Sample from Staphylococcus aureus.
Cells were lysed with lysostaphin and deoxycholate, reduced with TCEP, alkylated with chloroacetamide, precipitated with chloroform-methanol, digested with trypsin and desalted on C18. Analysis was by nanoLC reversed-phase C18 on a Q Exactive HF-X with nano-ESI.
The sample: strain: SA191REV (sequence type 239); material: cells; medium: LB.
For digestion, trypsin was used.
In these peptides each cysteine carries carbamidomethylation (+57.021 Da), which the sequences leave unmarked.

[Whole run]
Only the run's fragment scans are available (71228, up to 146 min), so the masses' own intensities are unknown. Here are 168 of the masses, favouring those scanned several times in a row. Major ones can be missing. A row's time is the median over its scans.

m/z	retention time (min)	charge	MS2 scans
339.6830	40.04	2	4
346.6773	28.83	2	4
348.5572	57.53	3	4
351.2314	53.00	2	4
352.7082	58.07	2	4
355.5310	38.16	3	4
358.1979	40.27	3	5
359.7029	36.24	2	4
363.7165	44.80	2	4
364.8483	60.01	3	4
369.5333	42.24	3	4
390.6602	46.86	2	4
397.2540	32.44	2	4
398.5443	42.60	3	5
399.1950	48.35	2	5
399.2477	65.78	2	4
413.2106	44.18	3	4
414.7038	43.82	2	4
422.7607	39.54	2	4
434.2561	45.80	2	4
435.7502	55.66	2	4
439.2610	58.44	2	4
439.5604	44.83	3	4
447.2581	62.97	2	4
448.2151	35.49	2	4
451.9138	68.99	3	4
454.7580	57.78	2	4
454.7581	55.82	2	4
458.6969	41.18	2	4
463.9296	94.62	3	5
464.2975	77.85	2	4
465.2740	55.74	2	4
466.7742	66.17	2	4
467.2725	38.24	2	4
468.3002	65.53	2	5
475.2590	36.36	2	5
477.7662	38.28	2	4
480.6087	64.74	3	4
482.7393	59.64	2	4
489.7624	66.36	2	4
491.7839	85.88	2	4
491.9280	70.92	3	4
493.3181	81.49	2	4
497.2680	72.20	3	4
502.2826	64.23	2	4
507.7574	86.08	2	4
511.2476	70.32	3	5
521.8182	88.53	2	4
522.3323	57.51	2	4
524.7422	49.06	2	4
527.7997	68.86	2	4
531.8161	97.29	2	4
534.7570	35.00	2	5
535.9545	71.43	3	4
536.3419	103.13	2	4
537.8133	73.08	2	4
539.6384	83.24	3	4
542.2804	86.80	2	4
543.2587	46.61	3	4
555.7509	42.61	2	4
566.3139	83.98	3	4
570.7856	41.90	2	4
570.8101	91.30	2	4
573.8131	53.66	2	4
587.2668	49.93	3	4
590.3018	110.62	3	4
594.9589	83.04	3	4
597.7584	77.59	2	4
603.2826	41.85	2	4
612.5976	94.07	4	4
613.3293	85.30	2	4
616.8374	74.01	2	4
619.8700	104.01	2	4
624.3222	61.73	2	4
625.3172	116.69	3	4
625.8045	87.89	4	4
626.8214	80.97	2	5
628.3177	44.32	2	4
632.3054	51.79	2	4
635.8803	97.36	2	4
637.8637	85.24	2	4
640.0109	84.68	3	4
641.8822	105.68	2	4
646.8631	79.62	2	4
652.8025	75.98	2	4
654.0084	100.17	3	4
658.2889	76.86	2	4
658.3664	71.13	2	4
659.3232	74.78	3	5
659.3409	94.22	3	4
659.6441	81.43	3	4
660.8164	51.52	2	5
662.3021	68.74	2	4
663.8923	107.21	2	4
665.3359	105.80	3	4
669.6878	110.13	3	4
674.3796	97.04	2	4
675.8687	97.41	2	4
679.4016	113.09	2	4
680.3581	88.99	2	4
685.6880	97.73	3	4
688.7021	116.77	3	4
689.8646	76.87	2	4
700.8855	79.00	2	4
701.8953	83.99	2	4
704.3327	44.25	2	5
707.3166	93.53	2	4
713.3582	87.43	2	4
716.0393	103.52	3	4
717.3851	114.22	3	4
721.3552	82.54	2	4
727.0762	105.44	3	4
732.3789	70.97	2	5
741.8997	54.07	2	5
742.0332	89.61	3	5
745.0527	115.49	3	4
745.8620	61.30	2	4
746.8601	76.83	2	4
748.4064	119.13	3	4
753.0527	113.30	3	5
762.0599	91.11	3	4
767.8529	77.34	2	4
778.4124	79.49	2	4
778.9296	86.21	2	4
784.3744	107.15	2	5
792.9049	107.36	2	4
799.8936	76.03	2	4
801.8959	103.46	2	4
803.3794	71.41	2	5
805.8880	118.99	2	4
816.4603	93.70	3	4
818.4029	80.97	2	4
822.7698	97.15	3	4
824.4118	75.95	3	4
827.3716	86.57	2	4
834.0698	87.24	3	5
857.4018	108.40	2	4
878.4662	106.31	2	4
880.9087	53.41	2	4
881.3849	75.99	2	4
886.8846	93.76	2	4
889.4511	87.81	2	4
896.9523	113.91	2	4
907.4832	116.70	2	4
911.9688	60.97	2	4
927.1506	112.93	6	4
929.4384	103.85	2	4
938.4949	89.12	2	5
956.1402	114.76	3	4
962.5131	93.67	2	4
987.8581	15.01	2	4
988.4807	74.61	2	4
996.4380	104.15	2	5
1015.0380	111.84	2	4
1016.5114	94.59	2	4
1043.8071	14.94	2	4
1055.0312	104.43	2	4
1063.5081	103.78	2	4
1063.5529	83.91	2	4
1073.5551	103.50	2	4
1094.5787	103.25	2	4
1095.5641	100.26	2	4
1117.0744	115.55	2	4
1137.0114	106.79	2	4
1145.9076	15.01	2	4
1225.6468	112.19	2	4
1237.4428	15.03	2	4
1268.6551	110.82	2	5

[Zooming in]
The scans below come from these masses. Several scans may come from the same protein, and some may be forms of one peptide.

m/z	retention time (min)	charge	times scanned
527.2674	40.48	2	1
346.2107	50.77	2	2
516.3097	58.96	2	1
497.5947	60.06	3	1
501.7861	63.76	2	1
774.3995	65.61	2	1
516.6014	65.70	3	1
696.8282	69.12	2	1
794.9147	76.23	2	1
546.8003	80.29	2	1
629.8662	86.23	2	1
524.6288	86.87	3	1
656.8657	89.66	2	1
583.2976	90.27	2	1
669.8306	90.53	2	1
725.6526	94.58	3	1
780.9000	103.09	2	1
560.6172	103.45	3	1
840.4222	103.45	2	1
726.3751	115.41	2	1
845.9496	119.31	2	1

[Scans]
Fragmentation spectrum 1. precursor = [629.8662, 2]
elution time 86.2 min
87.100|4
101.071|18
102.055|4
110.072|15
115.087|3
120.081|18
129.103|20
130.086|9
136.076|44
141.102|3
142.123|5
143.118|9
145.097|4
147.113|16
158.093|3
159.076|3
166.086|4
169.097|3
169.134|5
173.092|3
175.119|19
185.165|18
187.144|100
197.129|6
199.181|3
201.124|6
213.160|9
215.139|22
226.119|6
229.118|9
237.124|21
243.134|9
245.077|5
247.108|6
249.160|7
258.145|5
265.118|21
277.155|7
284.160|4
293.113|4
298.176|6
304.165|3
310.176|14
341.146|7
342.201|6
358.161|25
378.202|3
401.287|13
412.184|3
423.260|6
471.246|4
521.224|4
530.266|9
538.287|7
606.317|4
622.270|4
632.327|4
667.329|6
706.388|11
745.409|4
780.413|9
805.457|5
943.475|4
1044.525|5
Call: VLSTIIDELQK, 0.90
Source protein: DUF3427 domain-containing protein (CNH36_13955, A0A2C9TIB3)
Fragment matches: {"101.071": "imm. Q", "102.055": "imm. E", "129.103": "y1-H2O", "130.086": "y1-NH3", "147.113": "y1", "185.165": "a2", "213.160": "b2", "258.145": "y2-NH3", "632.327": "y5", "745.409": "y6"}

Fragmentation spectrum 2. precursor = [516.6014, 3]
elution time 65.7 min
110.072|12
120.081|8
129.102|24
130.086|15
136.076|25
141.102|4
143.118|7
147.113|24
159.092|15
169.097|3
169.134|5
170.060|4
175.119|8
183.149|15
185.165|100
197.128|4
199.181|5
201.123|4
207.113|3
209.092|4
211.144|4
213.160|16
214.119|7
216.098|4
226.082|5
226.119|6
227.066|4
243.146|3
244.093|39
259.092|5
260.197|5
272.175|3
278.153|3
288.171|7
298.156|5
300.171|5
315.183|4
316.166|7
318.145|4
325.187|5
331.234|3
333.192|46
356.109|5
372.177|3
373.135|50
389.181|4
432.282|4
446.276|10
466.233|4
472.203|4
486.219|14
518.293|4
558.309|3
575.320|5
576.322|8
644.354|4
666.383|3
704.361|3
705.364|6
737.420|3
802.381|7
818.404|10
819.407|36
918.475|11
Call: VNYEHNVLLSTMK, 0.90
Source protein: DUF3427 domain-containing protein (CNH36_13955, A0A2C9TIB3)
Fragment matches: {"110.072": "imm. H", "129.102": "y1-H2O", "130.086": "y1-NH3", "136.076": "imm. Y", "147.113": "y1", "214.119": "b2", "278.153": "y2", "466.233": "y4"}
Apparently also in the isolation window: LVNEEIWK/2 at m/z 515.78, with b2 213.160, y2 333.192, y3 446.276, y4 575.320, y5 704.361, y6 818.404

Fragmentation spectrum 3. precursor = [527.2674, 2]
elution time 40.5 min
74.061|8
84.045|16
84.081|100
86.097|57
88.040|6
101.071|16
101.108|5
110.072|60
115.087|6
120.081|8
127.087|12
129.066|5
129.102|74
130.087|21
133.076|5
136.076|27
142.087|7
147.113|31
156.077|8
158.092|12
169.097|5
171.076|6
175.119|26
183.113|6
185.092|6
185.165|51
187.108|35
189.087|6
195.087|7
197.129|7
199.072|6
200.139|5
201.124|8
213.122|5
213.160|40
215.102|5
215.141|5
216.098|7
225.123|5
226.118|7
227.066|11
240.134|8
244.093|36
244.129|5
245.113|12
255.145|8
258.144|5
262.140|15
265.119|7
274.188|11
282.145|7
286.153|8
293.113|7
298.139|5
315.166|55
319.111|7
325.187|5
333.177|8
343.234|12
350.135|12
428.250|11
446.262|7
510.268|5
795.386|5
Call: KEAYDLADK via the M+1 peak, 0.99
Source protein: DUF3427 domain-containing protein (CNH36_13955, A0A2C9TIB3)
Fragment matches: {"84.045": "imm. E-H2O", "84.081": "imm. K-NH3", "86.097": "imm. L/I", "88.040": "imm. D", "101.108": "a1", "129.102": "y1-H2O", "130.087": "y1-NH3", "136.076": "imm. Y", "147.113": "y1", "240.134": "b2-H2O", "244.129": "y2-H2O", "245.113": "y2-NH3", "258.144": "b2", "262.140": "y2", "315.166": "y3-H2O", "333.177": "y3", "350.135": "int AYD", "428.250": "y4-H2O", "446.262": "y4", "795.386": "y7"}

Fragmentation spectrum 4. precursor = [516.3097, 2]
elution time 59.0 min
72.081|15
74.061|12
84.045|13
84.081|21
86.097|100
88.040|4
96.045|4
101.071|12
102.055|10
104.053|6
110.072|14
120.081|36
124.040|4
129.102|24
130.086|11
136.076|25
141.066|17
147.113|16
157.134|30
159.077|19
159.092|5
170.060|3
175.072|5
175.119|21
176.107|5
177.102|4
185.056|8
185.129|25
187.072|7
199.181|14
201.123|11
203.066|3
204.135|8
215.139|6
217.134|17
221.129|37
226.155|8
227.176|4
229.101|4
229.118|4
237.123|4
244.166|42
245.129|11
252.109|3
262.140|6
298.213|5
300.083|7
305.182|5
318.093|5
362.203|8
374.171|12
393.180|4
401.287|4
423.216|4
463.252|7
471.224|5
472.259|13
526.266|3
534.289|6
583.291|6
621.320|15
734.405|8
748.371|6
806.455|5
Call: ALIISATGTGK, 0.99
Source protein: DUF3427 domain-containing protein (CNH36_13955, A0A2C9TIB3)
Fragment matches: {"74.061": "imm. T", "84.081": "imm. K-NH3", "86.097": "imm. L/I", "129.102": "y1-H2O", "130.086": "y1-NH3", "147.113": "y1", "157.134": "a2", "185.129": "b2", "204.135": "y2", "298.213": "b3", "305.182": "y3", "362.203": "y4", "463.252": "y5", "534.289": "y6", "621.320": "y7", "734.405": "y8"}

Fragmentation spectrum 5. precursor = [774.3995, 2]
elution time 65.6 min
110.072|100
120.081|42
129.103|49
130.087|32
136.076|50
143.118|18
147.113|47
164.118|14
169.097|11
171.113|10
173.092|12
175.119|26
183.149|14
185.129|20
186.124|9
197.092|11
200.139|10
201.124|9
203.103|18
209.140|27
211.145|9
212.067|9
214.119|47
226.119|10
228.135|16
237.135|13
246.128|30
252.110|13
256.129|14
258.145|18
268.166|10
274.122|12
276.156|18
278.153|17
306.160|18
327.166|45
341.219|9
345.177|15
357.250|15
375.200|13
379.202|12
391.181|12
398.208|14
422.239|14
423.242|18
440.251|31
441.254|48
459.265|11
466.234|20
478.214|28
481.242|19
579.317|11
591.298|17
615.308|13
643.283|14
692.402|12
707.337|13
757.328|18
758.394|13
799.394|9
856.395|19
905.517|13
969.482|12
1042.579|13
The same neutral mass as scan 2, at another charge and at about the same time. Shared peaks include that scan's b2, y1, y2 and y4.
Call: VNYEHNVLLSTMK, 0.99
Source protein: DUF3427 domain-containing protein (CNH36_13955, A0A2C9TIB3)
Fragment matches: {"110.072": "imm. H", "129.103": "y1-H2O", "130.087": "y1-NH3", "136.076": "imm. Y", "147.113": "y1", "186.124": "a2", "197.092": "b2-NH3", "214.119": "b2", "278.153": "y2", "379.202": "y3", "466.234": "y4", "579.317": "y5", "643.283": "b5", "692.402": "y6", "757.328": "b6", "856.395": "b7", "905.517": "y8", "969.482": "b8", "1042.579": "y9"}

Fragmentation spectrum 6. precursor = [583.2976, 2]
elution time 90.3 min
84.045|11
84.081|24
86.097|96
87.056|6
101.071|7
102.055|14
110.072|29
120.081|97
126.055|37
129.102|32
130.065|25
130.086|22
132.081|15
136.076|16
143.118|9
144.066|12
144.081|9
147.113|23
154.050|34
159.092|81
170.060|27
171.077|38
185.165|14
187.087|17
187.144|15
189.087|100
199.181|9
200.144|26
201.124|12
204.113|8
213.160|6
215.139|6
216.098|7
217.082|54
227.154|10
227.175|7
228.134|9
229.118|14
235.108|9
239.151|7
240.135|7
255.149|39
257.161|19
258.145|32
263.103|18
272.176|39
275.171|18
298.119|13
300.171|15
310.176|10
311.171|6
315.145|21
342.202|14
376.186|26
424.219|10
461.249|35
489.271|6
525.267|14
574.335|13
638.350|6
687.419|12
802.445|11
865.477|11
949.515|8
Call: SEFDLLWQK, 0.99
Source protein: DUF3427 domain-containing protein (CNH36_13955, A0A2C9TIB3)
Fragment matches: {"84.045": "imm. E-H2O", "84.081": "imm. K-NH3", "86.097": "imm. L/I", "101.071": "imm. Q", "102.055": "imm. E", "120.081": "imm. F", "129.102": "y1-H2O", "130.086": "y1-NH3", "147.113": "y1", "159.092": "imm. W", "189.087": "a2", "199.181": "int LL-CO", "201.124": "int DL-CO", "217.082": "b2", "227.175": "int LL", "229.118": "int DL", "235.108": "int FD-CO", "257.161": "y2-H2O", "258.145": "y2-NH3", "263.103": "int FD", "275.171": "y2", "315.145": "int WQ", "342.202": "int DLL", "376.186": "int FDL", "461.249": "y3", "489.271": "int FDLL", "574.335": "y4", "687.419": "y5", "802.445": "y6", "949.515": "y7"}
Apparently also in the isolation window: WLGGLLTNYK/2 at m/z 582.82, with b2 300.171, y2 310.176, y3 424.219, y4 525.267, y5 638.350, y8 865.477

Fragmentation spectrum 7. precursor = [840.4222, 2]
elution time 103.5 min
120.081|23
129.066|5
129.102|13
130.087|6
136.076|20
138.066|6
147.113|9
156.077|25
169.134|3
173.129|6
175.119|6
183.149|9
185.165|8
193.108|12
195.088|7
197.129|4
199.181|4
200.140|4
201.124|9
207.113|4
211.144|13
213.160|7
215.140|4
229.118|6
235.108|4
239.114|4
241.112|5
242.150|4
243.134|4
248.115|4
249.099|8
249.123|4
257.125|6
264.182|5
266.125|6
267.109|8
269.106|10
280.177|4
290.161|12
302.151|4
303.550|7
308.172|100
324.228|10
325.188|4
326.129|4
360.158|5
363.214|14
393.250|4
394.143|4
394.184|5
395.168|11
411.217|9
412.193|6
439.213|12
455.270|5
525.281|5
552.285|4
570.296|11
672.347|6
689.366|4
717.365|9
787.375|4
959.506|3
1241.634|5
Call: LGHMPLLMDFIQQH, 0.99
Source protein: DUF3427 domain-containing protein (CNH36_13955, A0A2C9TIB3)
Fragment matches: {"120.081": "imm. F", "138.066": "y1-H2O", "156.077": "y1", "266.125": "y2-H2O", "267.109": "y2-NH3", "280.177": "a3", "290.161": "b3-H2O", "308.172": "b3", "324.228": "int PLL", "326.129": "int GHM", "360.158": "int LMD", "394.143": "int MDF", "394.184": "y3-H2O", "395.168": "y3-NH3", "411.217": "a4", "412.193": "y3", "439.213": "b4", "455.270": "int MPLL", "525.281": "y4", "570.296": "int PLLMD", "672.347": "y5", "717.365": "int PLLMDF", "787.375": "y6", "1241.634": "y10"}

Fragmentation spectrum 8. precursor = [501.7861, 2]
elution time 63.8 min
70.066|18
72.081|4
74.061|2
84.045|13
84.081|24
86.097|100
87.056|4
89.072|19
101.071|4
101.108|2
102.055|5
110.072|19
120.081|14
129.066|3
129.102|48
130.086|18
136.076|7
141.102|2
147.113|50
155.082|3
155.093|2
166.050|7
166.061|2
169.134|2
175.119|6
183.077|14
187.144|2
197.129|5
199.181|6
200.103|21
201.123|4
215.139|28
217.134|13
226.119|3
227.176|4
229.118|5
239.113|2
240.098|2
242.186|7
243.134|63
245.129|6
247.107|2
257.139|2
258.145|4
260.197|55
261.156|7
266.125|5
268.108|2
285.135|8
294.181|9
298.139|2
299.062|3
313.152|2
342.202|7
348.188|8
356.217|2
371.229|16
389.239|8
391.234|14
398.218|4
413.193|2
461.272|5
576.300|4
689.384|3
Call: AQLLDLSNK via the M+1 peak, 0.99
Source protein: DUF3427 domain-containing protein (CNH36_13955, A0A2C9TIB3)
Fragment matches: {"84.045": "imm. Q-NH3", "84.081": "imm. K-NH3", "86.097": "imm. L/I", "87.056": "imm. N", "101.071": "imm. Q", "101.108": "imm. K", "129.102": "y1-H2O", "130.086": "y1-NH3", "147.113": "y1", "183.077": "b2-NH3", "200.103": "b2", "261.156": "y2", "342.202": "int LLD", "348.188": "y3", "461.272": "y4", "576.300": "y5", "689.384": "y6"}

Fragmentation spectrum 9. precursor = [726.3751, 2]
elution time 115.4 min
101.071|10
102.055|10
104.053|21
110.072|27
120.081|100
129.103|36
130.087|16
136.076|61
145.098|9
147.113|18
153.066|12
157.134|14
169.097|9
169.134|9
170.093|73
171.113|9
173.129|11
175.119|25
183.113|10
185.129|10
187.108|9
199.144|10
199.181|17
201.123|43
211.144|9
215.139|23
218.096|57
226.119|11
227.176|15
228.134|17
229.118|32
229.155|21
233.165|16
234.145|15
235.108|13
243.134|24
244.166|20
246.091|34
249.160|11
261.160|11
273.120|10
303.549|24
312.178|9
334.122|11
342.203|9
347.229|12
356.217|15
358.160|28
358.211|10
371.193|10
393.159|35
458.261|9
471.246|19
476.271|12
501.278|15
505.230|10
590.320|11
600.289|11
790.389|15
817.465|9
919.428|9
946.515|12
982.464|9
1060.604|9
Call: NMFLEDLIELSK, 0.99
Source protein: DUF3427 domain-containing protein (CNH36_13955, A0A2C9TIB3)
Fragment matches: {"102.055": "imm. E", "104.053": "imm. M", "120.081": "imm. F", "129.103": "y1-H2O", "130.087": "y1-NH3", "147.113": "y1", "218.096": "a2", "234.145": "y2", "246.091": "b2", "342.203": "int DLI", "347.229": "y3", "356.217": "int LIE", "358.160": "int LED", "393.159": "b3", "458.261": "y4-H2O", "471.246": "int LEDL", "476.271": "y4", "505.230": "int FLED", "817.465": "y7", "946.515": "y8"}

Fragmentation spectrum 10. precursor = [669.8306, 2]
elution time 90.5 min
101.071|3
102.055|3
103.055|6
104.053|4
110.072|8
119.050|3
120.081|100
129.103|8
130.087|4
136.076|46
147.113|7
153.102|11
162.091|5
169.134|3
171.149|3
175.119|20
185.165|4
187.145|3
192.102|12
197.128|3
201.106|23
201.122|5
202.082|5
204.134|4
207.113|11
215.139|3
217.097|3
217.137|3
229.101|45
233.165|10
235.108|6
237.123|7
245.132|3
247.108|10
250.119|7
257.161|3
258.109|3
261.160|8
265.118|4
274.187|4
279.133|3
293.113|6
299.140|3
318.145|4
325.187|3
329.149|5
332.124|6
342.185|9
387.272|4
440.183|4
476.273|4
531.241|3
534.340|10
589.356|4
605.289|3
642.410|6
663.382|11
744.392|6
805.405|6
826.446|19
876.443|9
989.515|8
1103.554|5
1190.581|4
Call: FSNYYEFLVR via the M+1 peak, 0.99
Source protein: DUF3427 domain-containing protein (CNH36_13955, A0A2C9TIB3)
Fragment matches: {"102.055": "imm. E", "120.081": "imm. F", "136.076": "imm. Y", "175.119": "y1", "202.082": "int SN", "207.113": "a2", "217.097": "b2-H2O", "233.165": "int FL-CO", "235.108": "b2", "257.161": "y2-NH3", "261.160": "int FL", "265.118": "int YE-CO", "274.187": "y2", "293.113": "int YE", "332.124": "b3-NH3", "387.272": "y3", "440.183": "int YEF", "534.340": "y4", "663.382": "y5", "826.446": "y6", "989.515": "y7", "1103.554": "y8", "1190.581": "y9"}

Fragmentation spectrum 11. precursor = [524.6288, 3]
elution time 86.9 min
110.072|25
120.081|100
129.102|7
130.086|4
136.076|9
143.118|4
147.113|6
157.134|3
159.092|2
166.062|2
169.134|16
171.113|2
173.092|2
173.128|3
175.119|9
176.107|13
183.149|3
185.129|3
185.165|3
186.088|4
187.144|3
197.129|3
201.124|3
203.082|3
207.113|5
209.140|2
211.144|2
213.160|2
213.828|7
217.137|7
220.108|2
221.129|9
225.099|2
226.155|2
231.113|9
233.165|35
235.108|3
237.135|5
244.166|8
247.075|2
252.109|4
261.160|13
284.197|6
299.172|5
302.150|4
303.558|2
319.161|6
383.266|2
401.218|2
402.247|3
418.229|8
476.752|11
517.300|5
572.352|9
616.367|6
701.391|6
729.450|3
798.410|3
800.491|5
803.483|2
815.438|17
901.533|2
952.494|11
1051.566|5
Call: FLFIVHNEGILNR, 0.99
Source protein: DUF3427 domain-containing protein (CNH36_13955, A0A2C9TIB3)
Fragment matches: {"110.072": "imm. H", "120.081": "imm. F", "143.118": "int GI-CO", "171.113": "int GI", "175.119": "y1", "185.165": "int IV-CO", "209.140": "int VH-CO", "213.160": "int IV", "233.165": "a2", "237.135": "int VH", "252.109": "int HN", "261.160": "b2", "284.197": "int GIL", "402.247": "y3", "476.752": "y8++", "572.352": "y5", "701.391": "y6", "798.410": "y7-NH3", "815.438": "y7", "952.494": "y8", "1051.566": "y9"}
Apparently also in the isolation window: FTALVVVGDK/2 at m/z 524.81, with y1 147.113, y3 319.161, y4 418.229, y5 517.300, y6 616.367, y7 729.450, y8 800.491, y9 901.533

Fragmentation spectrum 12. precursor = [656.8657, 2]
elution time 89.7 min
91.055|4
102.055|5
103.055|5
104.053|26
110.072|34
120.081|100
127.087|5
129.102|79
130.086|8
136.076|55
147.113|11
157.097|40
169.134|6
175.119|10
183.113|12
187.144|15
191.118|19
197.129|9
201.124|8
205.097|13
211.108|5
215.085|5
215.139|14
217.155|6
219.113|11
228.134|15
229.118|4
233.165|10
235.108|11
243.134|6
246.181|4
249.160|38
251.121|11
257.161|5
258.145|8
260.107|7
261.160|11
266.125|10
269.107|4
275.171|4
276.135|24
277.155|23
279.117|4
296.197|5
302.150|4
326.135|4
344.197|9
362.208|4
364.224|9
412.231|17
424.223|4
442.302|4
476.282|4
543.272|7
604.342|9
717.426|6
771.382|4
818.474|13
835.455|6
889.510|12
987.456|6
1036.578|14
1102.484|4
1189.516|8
Call: YLFATIQTLSR, 0.99
Source protein: DUF3427 domain-containing protein (CNH36_13955, A0A2C9TIB3)
Fragment matches: {"120.081": "imm. F", "136.076": "imm. Y", "175.119": "y1", "249.160": "a2", "277.155": "b2", "424.223": "b3", "476.282": "y4", "604.342": "y5", "717.426": "y6", "818.474": "y7", "889.510": "y8", "1036.578": "y9"}
Apparently also in the isolation window: GVAFGAMFSDSEDLMHQK/3 at m/z 657.30, with y1 147.113, b2 157.097, b3 228.134, y2 275.171, y3 412.231, y4 543.272, y6 771.382, y8 987.456, y9 1102.484, y10 1189.516

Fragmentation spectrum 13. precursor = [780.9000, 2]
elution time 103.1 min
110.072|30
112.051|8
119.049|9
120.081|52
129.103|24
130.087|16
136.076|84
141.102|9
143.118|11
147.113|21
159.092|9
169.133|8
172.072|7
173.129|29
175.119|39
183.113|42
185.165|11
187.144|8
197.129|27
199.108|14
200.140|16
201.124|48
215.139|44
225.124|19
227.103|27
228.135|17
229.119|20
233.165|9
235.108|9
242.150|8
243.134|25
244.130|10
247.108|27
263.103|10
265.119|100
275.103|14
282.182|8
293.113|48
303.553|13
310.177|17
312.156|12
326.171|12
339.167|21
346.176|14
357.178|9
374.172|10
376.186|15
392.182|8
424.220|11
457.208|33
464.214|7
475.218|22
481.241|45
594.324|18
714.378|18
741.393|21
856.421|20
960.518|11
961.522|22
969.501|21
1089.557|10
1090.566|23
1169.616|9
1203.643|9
Call: EYVTVIDFIGNYK, 0.99
Source protein: DUF3427 domain-containing protein (CNH36_13955, A0A2C9TIB3)
Fragment matches: {"120.081": "imm. F", "129.103": "y1-H2O", "130.087": "y1-NH3", "136.076": "imm. Y", "147.113": "y1", "172.072": "int GN", "173.129": "int VT-CO", "183.113": "int VT-H2O", "201.124": "int VT", "229.119": "int ID", "235.108": "int DF-CO", "263.103": "int DF", "265.119": "a2", "275.103": "b2-H2O", "293.113": "b2", "310.177": "y2", "374.172": "b3-H2O", "376.186": "int IDF", "392.182": "b3", "424.220": "y3", "464.214": "y4-NH3", "475.218": "b4-H2O", "481.241": "y4", "594.324": "y5", "741.393": "y6", "856.421": "y7", "969.501": "y8", "1169.616": "y10"}

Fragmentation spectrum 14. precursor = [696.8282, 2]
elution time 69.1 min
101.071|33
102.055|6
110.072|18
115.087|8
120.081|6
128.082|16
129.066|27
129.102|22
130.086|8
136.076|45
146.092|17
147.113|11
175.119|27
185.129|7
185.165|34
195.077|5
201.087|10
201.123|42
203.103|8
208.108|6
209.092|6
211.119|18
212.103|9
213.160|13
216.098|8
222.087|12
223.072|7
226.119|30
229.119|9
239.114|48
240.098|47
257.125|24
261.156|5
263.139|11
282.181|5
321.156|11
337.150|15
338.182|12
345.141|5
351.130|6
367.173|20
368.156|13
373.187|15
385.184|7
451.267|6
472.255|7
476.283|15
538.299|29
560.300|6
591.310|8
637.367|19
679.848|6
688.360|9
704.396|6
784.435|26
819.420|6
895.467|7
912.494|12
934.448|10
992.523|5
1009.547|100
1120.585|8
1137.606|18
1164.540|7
Call: DITEDDIDTSLR, 0.90
Source protein: DUF3427 domain-containing protein (CNH36_13955, A0A2C9TIB3)
Fragment matches: {"102.055": "imm. E", "175.119": "y1", "201.123": "a2", "229.119": "b2", "476.283": "y4", "591.310": "y5", "704.396": "y6", "819.420": "y7", "934.448": "y8", "1164.540": "y10"}

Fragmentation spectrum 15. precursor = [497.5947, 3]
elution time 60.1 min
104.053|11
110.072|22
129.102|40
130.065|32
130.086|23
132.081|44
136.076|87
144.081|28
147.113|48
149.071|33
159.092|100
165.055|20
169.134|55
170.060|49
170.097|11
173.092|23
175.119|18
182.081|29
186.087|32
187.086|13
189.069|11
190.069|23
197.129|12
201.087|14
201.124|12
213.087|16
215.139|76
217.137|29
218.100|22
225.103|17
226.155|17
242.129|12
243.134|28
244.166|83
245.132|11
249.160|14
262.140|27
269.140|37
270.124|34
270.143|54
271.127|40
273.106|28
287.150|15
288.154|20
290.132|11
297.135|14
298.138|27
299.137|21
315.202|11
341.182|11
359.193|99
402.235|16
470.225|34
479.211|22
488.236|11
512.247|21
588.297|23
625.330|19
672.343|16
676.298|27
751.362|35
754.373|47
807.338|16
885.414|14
Call: no confident match

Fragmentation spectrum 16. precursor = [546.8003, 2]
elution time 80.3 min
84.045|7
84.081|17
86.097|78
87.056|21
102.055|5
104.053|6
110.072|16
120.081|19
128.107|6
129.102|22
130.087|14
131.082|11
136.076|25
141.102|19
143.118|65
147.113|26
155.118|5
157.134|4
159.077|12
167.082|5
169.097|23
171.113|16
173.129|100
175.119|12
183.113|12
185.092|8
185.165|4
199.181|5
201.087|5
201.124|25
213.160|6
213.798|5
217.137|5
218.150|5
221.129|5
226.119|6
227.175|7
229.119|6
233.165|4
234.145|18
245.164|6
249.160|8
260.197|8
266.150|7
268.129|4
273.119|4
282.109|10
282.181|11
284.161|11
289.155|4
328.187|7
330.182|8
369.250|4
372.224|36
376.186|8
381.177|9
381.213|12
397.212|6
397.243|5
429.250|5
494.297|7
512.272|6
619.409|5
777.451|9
Call: SIDPSVIFSK, 0.99
Source protein: DUF3427 domain-containing protein (CNH36_13955, A0A2C9TIB3)
Fragment matches: {"84.081": "imm. K-NH3", "86.097": "imm. L/I", "120.081": "imm. F", "129.102": "y1-H2O", "130.087": "y1-NH3", "147.113": "y1", "173.129": "a2", "183.113": "b2-H2O", "201.124": "b2", "234.145": "y2", "266.150": "int PSV-H2O", "284.161": "int PSV", "381.213": "y3", "397.243": "int PSVI", "494.297": "y4", "777.451": "y7"}

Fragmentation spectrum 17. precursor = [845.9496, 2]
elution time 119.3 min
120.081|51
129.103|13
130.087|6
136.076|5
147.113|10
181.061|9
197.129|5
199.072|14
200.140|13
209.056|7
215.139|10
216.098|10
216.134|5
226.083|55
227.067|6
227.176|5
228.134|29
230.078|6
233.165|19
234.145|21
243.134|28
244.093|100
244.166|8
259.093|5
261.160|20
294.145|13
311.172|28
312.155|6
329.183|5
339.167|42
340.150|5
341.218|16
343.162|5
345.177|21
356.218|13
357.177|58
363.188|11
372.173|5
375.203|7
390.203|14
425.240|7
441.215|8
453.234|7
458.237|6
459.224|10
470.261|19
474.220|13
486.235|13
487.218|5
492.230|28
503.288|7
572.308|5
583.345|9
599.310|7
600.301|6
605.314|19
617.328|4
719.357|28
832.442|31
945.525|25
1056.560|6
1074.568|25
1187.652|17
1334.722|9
Call: ENLFLEILNIEESK, 0.99
Source protein: HTH-type transcriptional regulator QacR (qacR, P0A0N4)
Fragment matches: {"120.081": "imm. F", "129.103": "y1-H2O", "130.087": "y1-NH3", "147.113": "y1", "200.140": "int NL-CO", "215.139": "int LE-CO", "216.098": "a2", "216.134": "y2-H2O", "226.083": "b2-H2O", "227.067": "b2-NH3", "227.176": "int IL", "228.134": "int NL", "233.165": "int LF-CO", "234.145": "y2", "243.134": "int LE", "244.093": "b2", "259.093": "int EE", "261.160": "int LF", "329.183": "a3", "339.167": "b3-H2O", "340.150": "b3-NH3", "341.218": "int ILN", "345.177": "y3-H2O", "356.218": "int LEI", "357.177": "b3", "363.188": "y3", "375.203": "int NLF", "390.203": "int FLE", "470.261": "int EILN", "474.220": "y4-H2O", "486.235": "b4-H2O", "487.218": "b4-NH3", "492.230": "y4", "503.288": "int LFLE", "600.301": "b5-NH3", "605.314": "y5", "617.328": "b5", "719.357": "y6", "832.442": "y7", "945.525": "y8", "1056.560": "y9-H2O", "1074.568": "y9", "1187.652": "y10", "1334.722": "y11"}

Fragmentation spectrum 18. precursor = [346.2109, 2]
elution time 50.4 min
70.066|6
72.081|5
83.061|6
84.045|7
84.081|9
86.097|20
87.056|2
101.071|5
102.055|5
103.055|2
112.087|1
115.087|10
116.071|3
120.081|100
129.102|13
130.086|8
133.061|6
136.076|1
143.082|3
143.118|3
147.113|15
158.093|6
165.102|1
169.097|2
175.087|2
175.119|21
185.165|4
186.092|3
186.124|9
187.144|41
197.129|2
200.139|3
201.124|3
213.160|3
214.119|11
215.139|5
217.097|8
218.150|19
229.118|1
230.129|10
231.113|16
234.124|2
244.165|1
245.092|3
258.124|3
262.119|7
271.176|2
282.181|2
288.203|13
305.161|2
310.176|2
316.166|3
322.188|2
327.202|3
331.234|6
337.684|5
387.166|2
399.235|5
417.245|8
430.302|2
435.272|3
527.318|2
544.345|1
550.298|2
Call: GFGVIAK, 0.85
Source protein: PhiSLT protein (G6X74_11535, A0A6G4ZMM4)
Fragment matches: {"72.081": "imm. V", "84.081": "imm. K-NH3", "86.097": "imm. L/I", "120.081": "imm. F", "129.102": "y1-H2O", "130.086": "y1-NH3", "147.113": "y1", "200.139": "y2-H2O", "201.124": "y2-NH3", "218.150": "y2", "234.124": "a3", "244.165": "y5++", "262.119": "b3", "331.234": "y3", "430.302": "y4"}

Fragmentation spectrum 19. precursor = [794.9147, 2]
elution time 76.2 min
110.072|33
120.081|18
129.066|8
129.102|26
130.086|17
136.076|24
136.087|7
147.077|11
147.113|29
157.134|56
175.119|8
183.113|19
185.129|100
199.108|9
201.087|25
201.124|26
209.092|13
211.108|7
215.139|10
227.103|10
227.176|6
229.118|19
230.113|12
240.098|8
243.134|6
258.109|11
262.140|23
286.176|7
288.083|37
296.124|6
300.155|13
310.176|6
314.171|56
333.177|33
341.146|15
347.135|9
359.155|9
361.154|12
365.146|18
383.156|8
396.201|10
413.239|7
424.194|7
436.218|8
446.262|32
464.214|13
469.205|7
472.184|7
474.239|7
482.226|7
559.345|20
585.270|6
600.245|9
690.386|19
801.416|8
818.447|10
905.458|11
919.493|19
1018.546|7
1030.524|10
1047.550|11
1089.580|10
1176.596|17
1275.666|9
Call: LAEVEQTQMLLADK, 0.65 or LAEVEQTQMLIADK, 0.35
These differ only by I and L, which have the same mass.
Source protein: DUF3427 domain-containing protein (CNH36_13955, A0A2C9TIB3)
Fragment matches for the first candidate: {"129.102": "y1-H2O", "130.086": "y1-NH3", "147.113": "y1", "157.134": "a2", "185.129": "b2", "201.087": "int AE", "201.124": "int EV-CO", "211.108": "int EV-H2O", "227.176": "int LL", "229.118": "int EV", "230.113": "int QT", "240.098": "int EQ-H2O", "258.109": "int EQ", "262.140": "y2", "286.176": "a3", "300.155": "int AEV", "314.171": "b3", "333.177": "y3", "341.146": "int EQT-H2O", "359.155": "int EQT", "361.154": "int TQM", "413.239": "b4", "446.262": "y4", "474.239": "int TQML", "559.345": "y5", "690.386": "y6", "801.416": "y7-NH3", "818.447": "y7", "919.493": "y8", "1030.524": "y9-NH3", "1047.550": "y9", "1176.596": "y10", "1275.666": "y11"}

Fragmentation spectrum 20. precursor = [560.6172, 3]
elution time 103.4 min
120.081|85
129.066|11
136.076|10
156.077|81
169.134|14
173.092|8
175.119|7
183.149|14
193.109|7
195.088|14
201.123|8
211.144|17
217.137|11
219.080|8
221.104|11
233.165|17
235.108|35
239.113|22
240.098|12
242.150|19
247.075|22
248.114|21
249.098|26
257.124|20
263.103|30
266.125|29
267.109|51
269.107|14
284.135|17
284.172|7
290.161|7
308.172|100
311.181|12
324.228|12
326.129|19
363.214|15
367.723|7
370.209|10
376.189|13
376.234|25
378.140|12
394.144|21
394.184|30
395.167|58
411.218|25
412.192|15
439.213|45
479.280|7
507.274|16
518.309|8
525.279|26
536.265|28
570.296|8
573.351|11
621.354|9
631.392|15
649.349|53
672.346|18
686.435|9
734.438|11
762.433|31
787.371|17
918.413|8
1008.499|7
The same neutral mass as scan 7, at another charge and at about the same time. The peaks in common include scan 7's b3, b4, y1, y3, y4, y5 and y6.
Call: LGHMPLLMDFIQQH, 0.99
Source protein: DUF3427 domain-containing protein (CNH36_13955, A0A2C9TIB3)
Fragment matches: {"120.081": "imm. F", "156.077": "y1", "183.149": "int PL-CO", "195.088": "int GH", "211.144": "int PL", "219.080": "int MD-CO", "235.108": "int DF-CO", "242.150": "int IQ", "247.075": "int MD", "257.124": "int QQ", "263.103": "int DF", "266.125": "y2-H2O", "267.109": "y2-NH3", "269.107": "int HM", "284.135": "y2", "290.161": "b3-H2O", "308.172": "b3", "324.228": "int PLL", "326.129": "int GHM", "370.209": "int IQQ", "376.189": "int DFI", "394.144": "int MDF", "394.184": "y3-H2O", "395.167": "y3-NH3", "411.218": "a4", "412.192": "y3", "439.213": "b4", "525.279": "y4", "536.265": "b5", "570.296": "int PLLMD", "621.354": "a6", "649.349": "b6", "672.346": "y5", "734.438": "a7", "762.433": "b7", "787.371": "y6", "918.413": "y7", "1008.499": "b9"}

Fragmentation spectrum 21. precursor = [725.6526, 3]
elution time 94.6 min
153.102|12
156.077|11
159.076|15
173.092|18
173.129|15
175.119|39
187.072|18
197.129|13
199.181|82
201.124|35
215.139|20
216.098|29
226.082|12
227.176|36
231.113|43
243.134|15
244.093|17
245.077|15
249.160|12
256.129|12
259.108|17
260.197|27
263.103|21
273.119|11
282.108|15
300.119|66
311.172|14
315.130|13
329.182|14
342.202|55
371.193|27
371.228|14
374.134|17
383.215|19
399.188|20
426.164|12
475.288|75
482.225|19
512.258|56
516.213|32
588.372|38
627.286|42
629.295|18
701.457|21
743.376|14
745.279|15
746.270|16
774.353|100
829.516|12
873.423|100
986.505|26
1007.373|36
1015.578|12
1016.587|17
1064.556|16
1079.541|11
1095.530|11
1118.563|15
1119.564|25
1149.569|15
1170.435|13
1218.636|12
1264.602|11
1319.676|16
Call: QFDENEFDYIVFDEAHR via the M+1 peak, 0.98
Source protein: DUF3427 domain-containing protein (CNH36_13955, A0A2C9TIB3)
Fragment matches: {"175.119": "y1", "259.108": "b2-NH3", "374.134": "b3-NH3", "383.215": "y3", "426.164": "int FDY", "512.258": "y4", "627.286": "y5", "745.279": "b6-H2O", "746.270": "b6-NH3", "774.353": "y6", "873.423": "y7", "986.505": "y8", "1007.373": "b8-H2O", "1149.569": "y9", "1170.435": "b9-H2O", "1264.602": "y10"}

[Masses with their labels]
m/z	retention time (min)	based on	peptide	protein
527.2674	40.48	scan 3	KEAYDLADK via the M+1 peak	DUF3427 domain-containing protein (A0A2C9TIB3)
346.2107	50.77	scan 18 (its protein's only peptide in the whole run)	GFGVIAK	PhiSLT protein (A0A6G4ZMM4) (rests on one peptide)
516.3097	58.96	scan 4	ALIISATGTGK	DUF3427 domain-containing protein (A0A2C9TIB3)
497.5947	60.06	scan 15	unassigned	-
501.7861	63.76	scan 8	AQLLDLSNK via the M+1 peak	DUF3427 domain-containing protein (A0A2C9TIB3)
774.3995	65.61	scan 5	VNYEHNVLLSTMK	DUF3427 domain-containing protein (A0A2C9TIB3)
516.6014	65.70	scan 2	VNYEHNVLLSTMK	DUF3427 domain-containing protein (A0A2C9TIB3)
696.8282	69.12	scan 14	DITEDDIDTSLR	DUF3427 domain-containing protein (A0A2C9TIB3)
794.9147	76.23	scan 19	LAEVEQTQMLLADK (I or L uncertain)	DUF3427 domain-containing protein (A0A2C9TIB3)
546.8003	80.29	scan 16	SIDPSVIFSK	DUF3427 domain-containing protein (A0A2C9TIB3)
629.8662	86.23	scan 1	VLSTIIDELQK	DUF3427 domain-containing protein (A0A2C9TIB3)
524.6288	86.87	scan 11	FLFIVHNEGILNR	DUF3427 domain-containing protein (A0A2C9TIB3)
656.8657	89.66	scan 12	YLFATIQTLSR	DUF3427 domain-containing protein (A0A2C9TIB3)
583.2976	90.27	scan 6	SEFDLLWQK	DUF3427 domain-containing protein (A0A2C9TIB3)
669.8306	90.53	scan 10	FSNYYEFLVR via the M+1 peak	DUF3427 domain-containing protein (A0A2C9TIB3)
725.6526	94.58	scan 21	QFDENEFDYIVFDEAHR via the M+1 peak	DUF3427 domain-containing protein (A0A2C9TIB3)
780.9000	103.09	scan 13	EYVTVIDFIGNYK	DUF3427 domain-containing protein (A0A2C9TIB3)
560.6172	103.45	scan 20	LGHMPLLMDFIQQH	DUF3427 domain-containing protein (A0A2C9TIB3)
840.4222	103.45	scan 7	LGHMPLLMDFIQQH	DUF3427 domain-containing protein (A0A2C9TIB3)
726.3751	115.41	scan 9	NMFLEDLIELSK	DUF3427 domain-containing protein (A0A2C9TIB3)
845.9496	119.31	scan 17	ENLFLEILNIEESK	qacR

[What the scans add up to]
- Scans 1, 2, 3, 4, 5, 6, 7, 8, 9, 10, 11, 12, 13, 14, 16, 19, 20 and 21: 16 peptides of DUF3427 domain-containing protein (CNH36_13955, A0A2C9TIB3). These scans cover residues 40-50, 71-79, 147-159, 169-177, 201-214, 245-255, 271-283, 314-324, 330-346, 462-470, 550-562, 634-667, 725-736 and 779-790 of its 953 residues.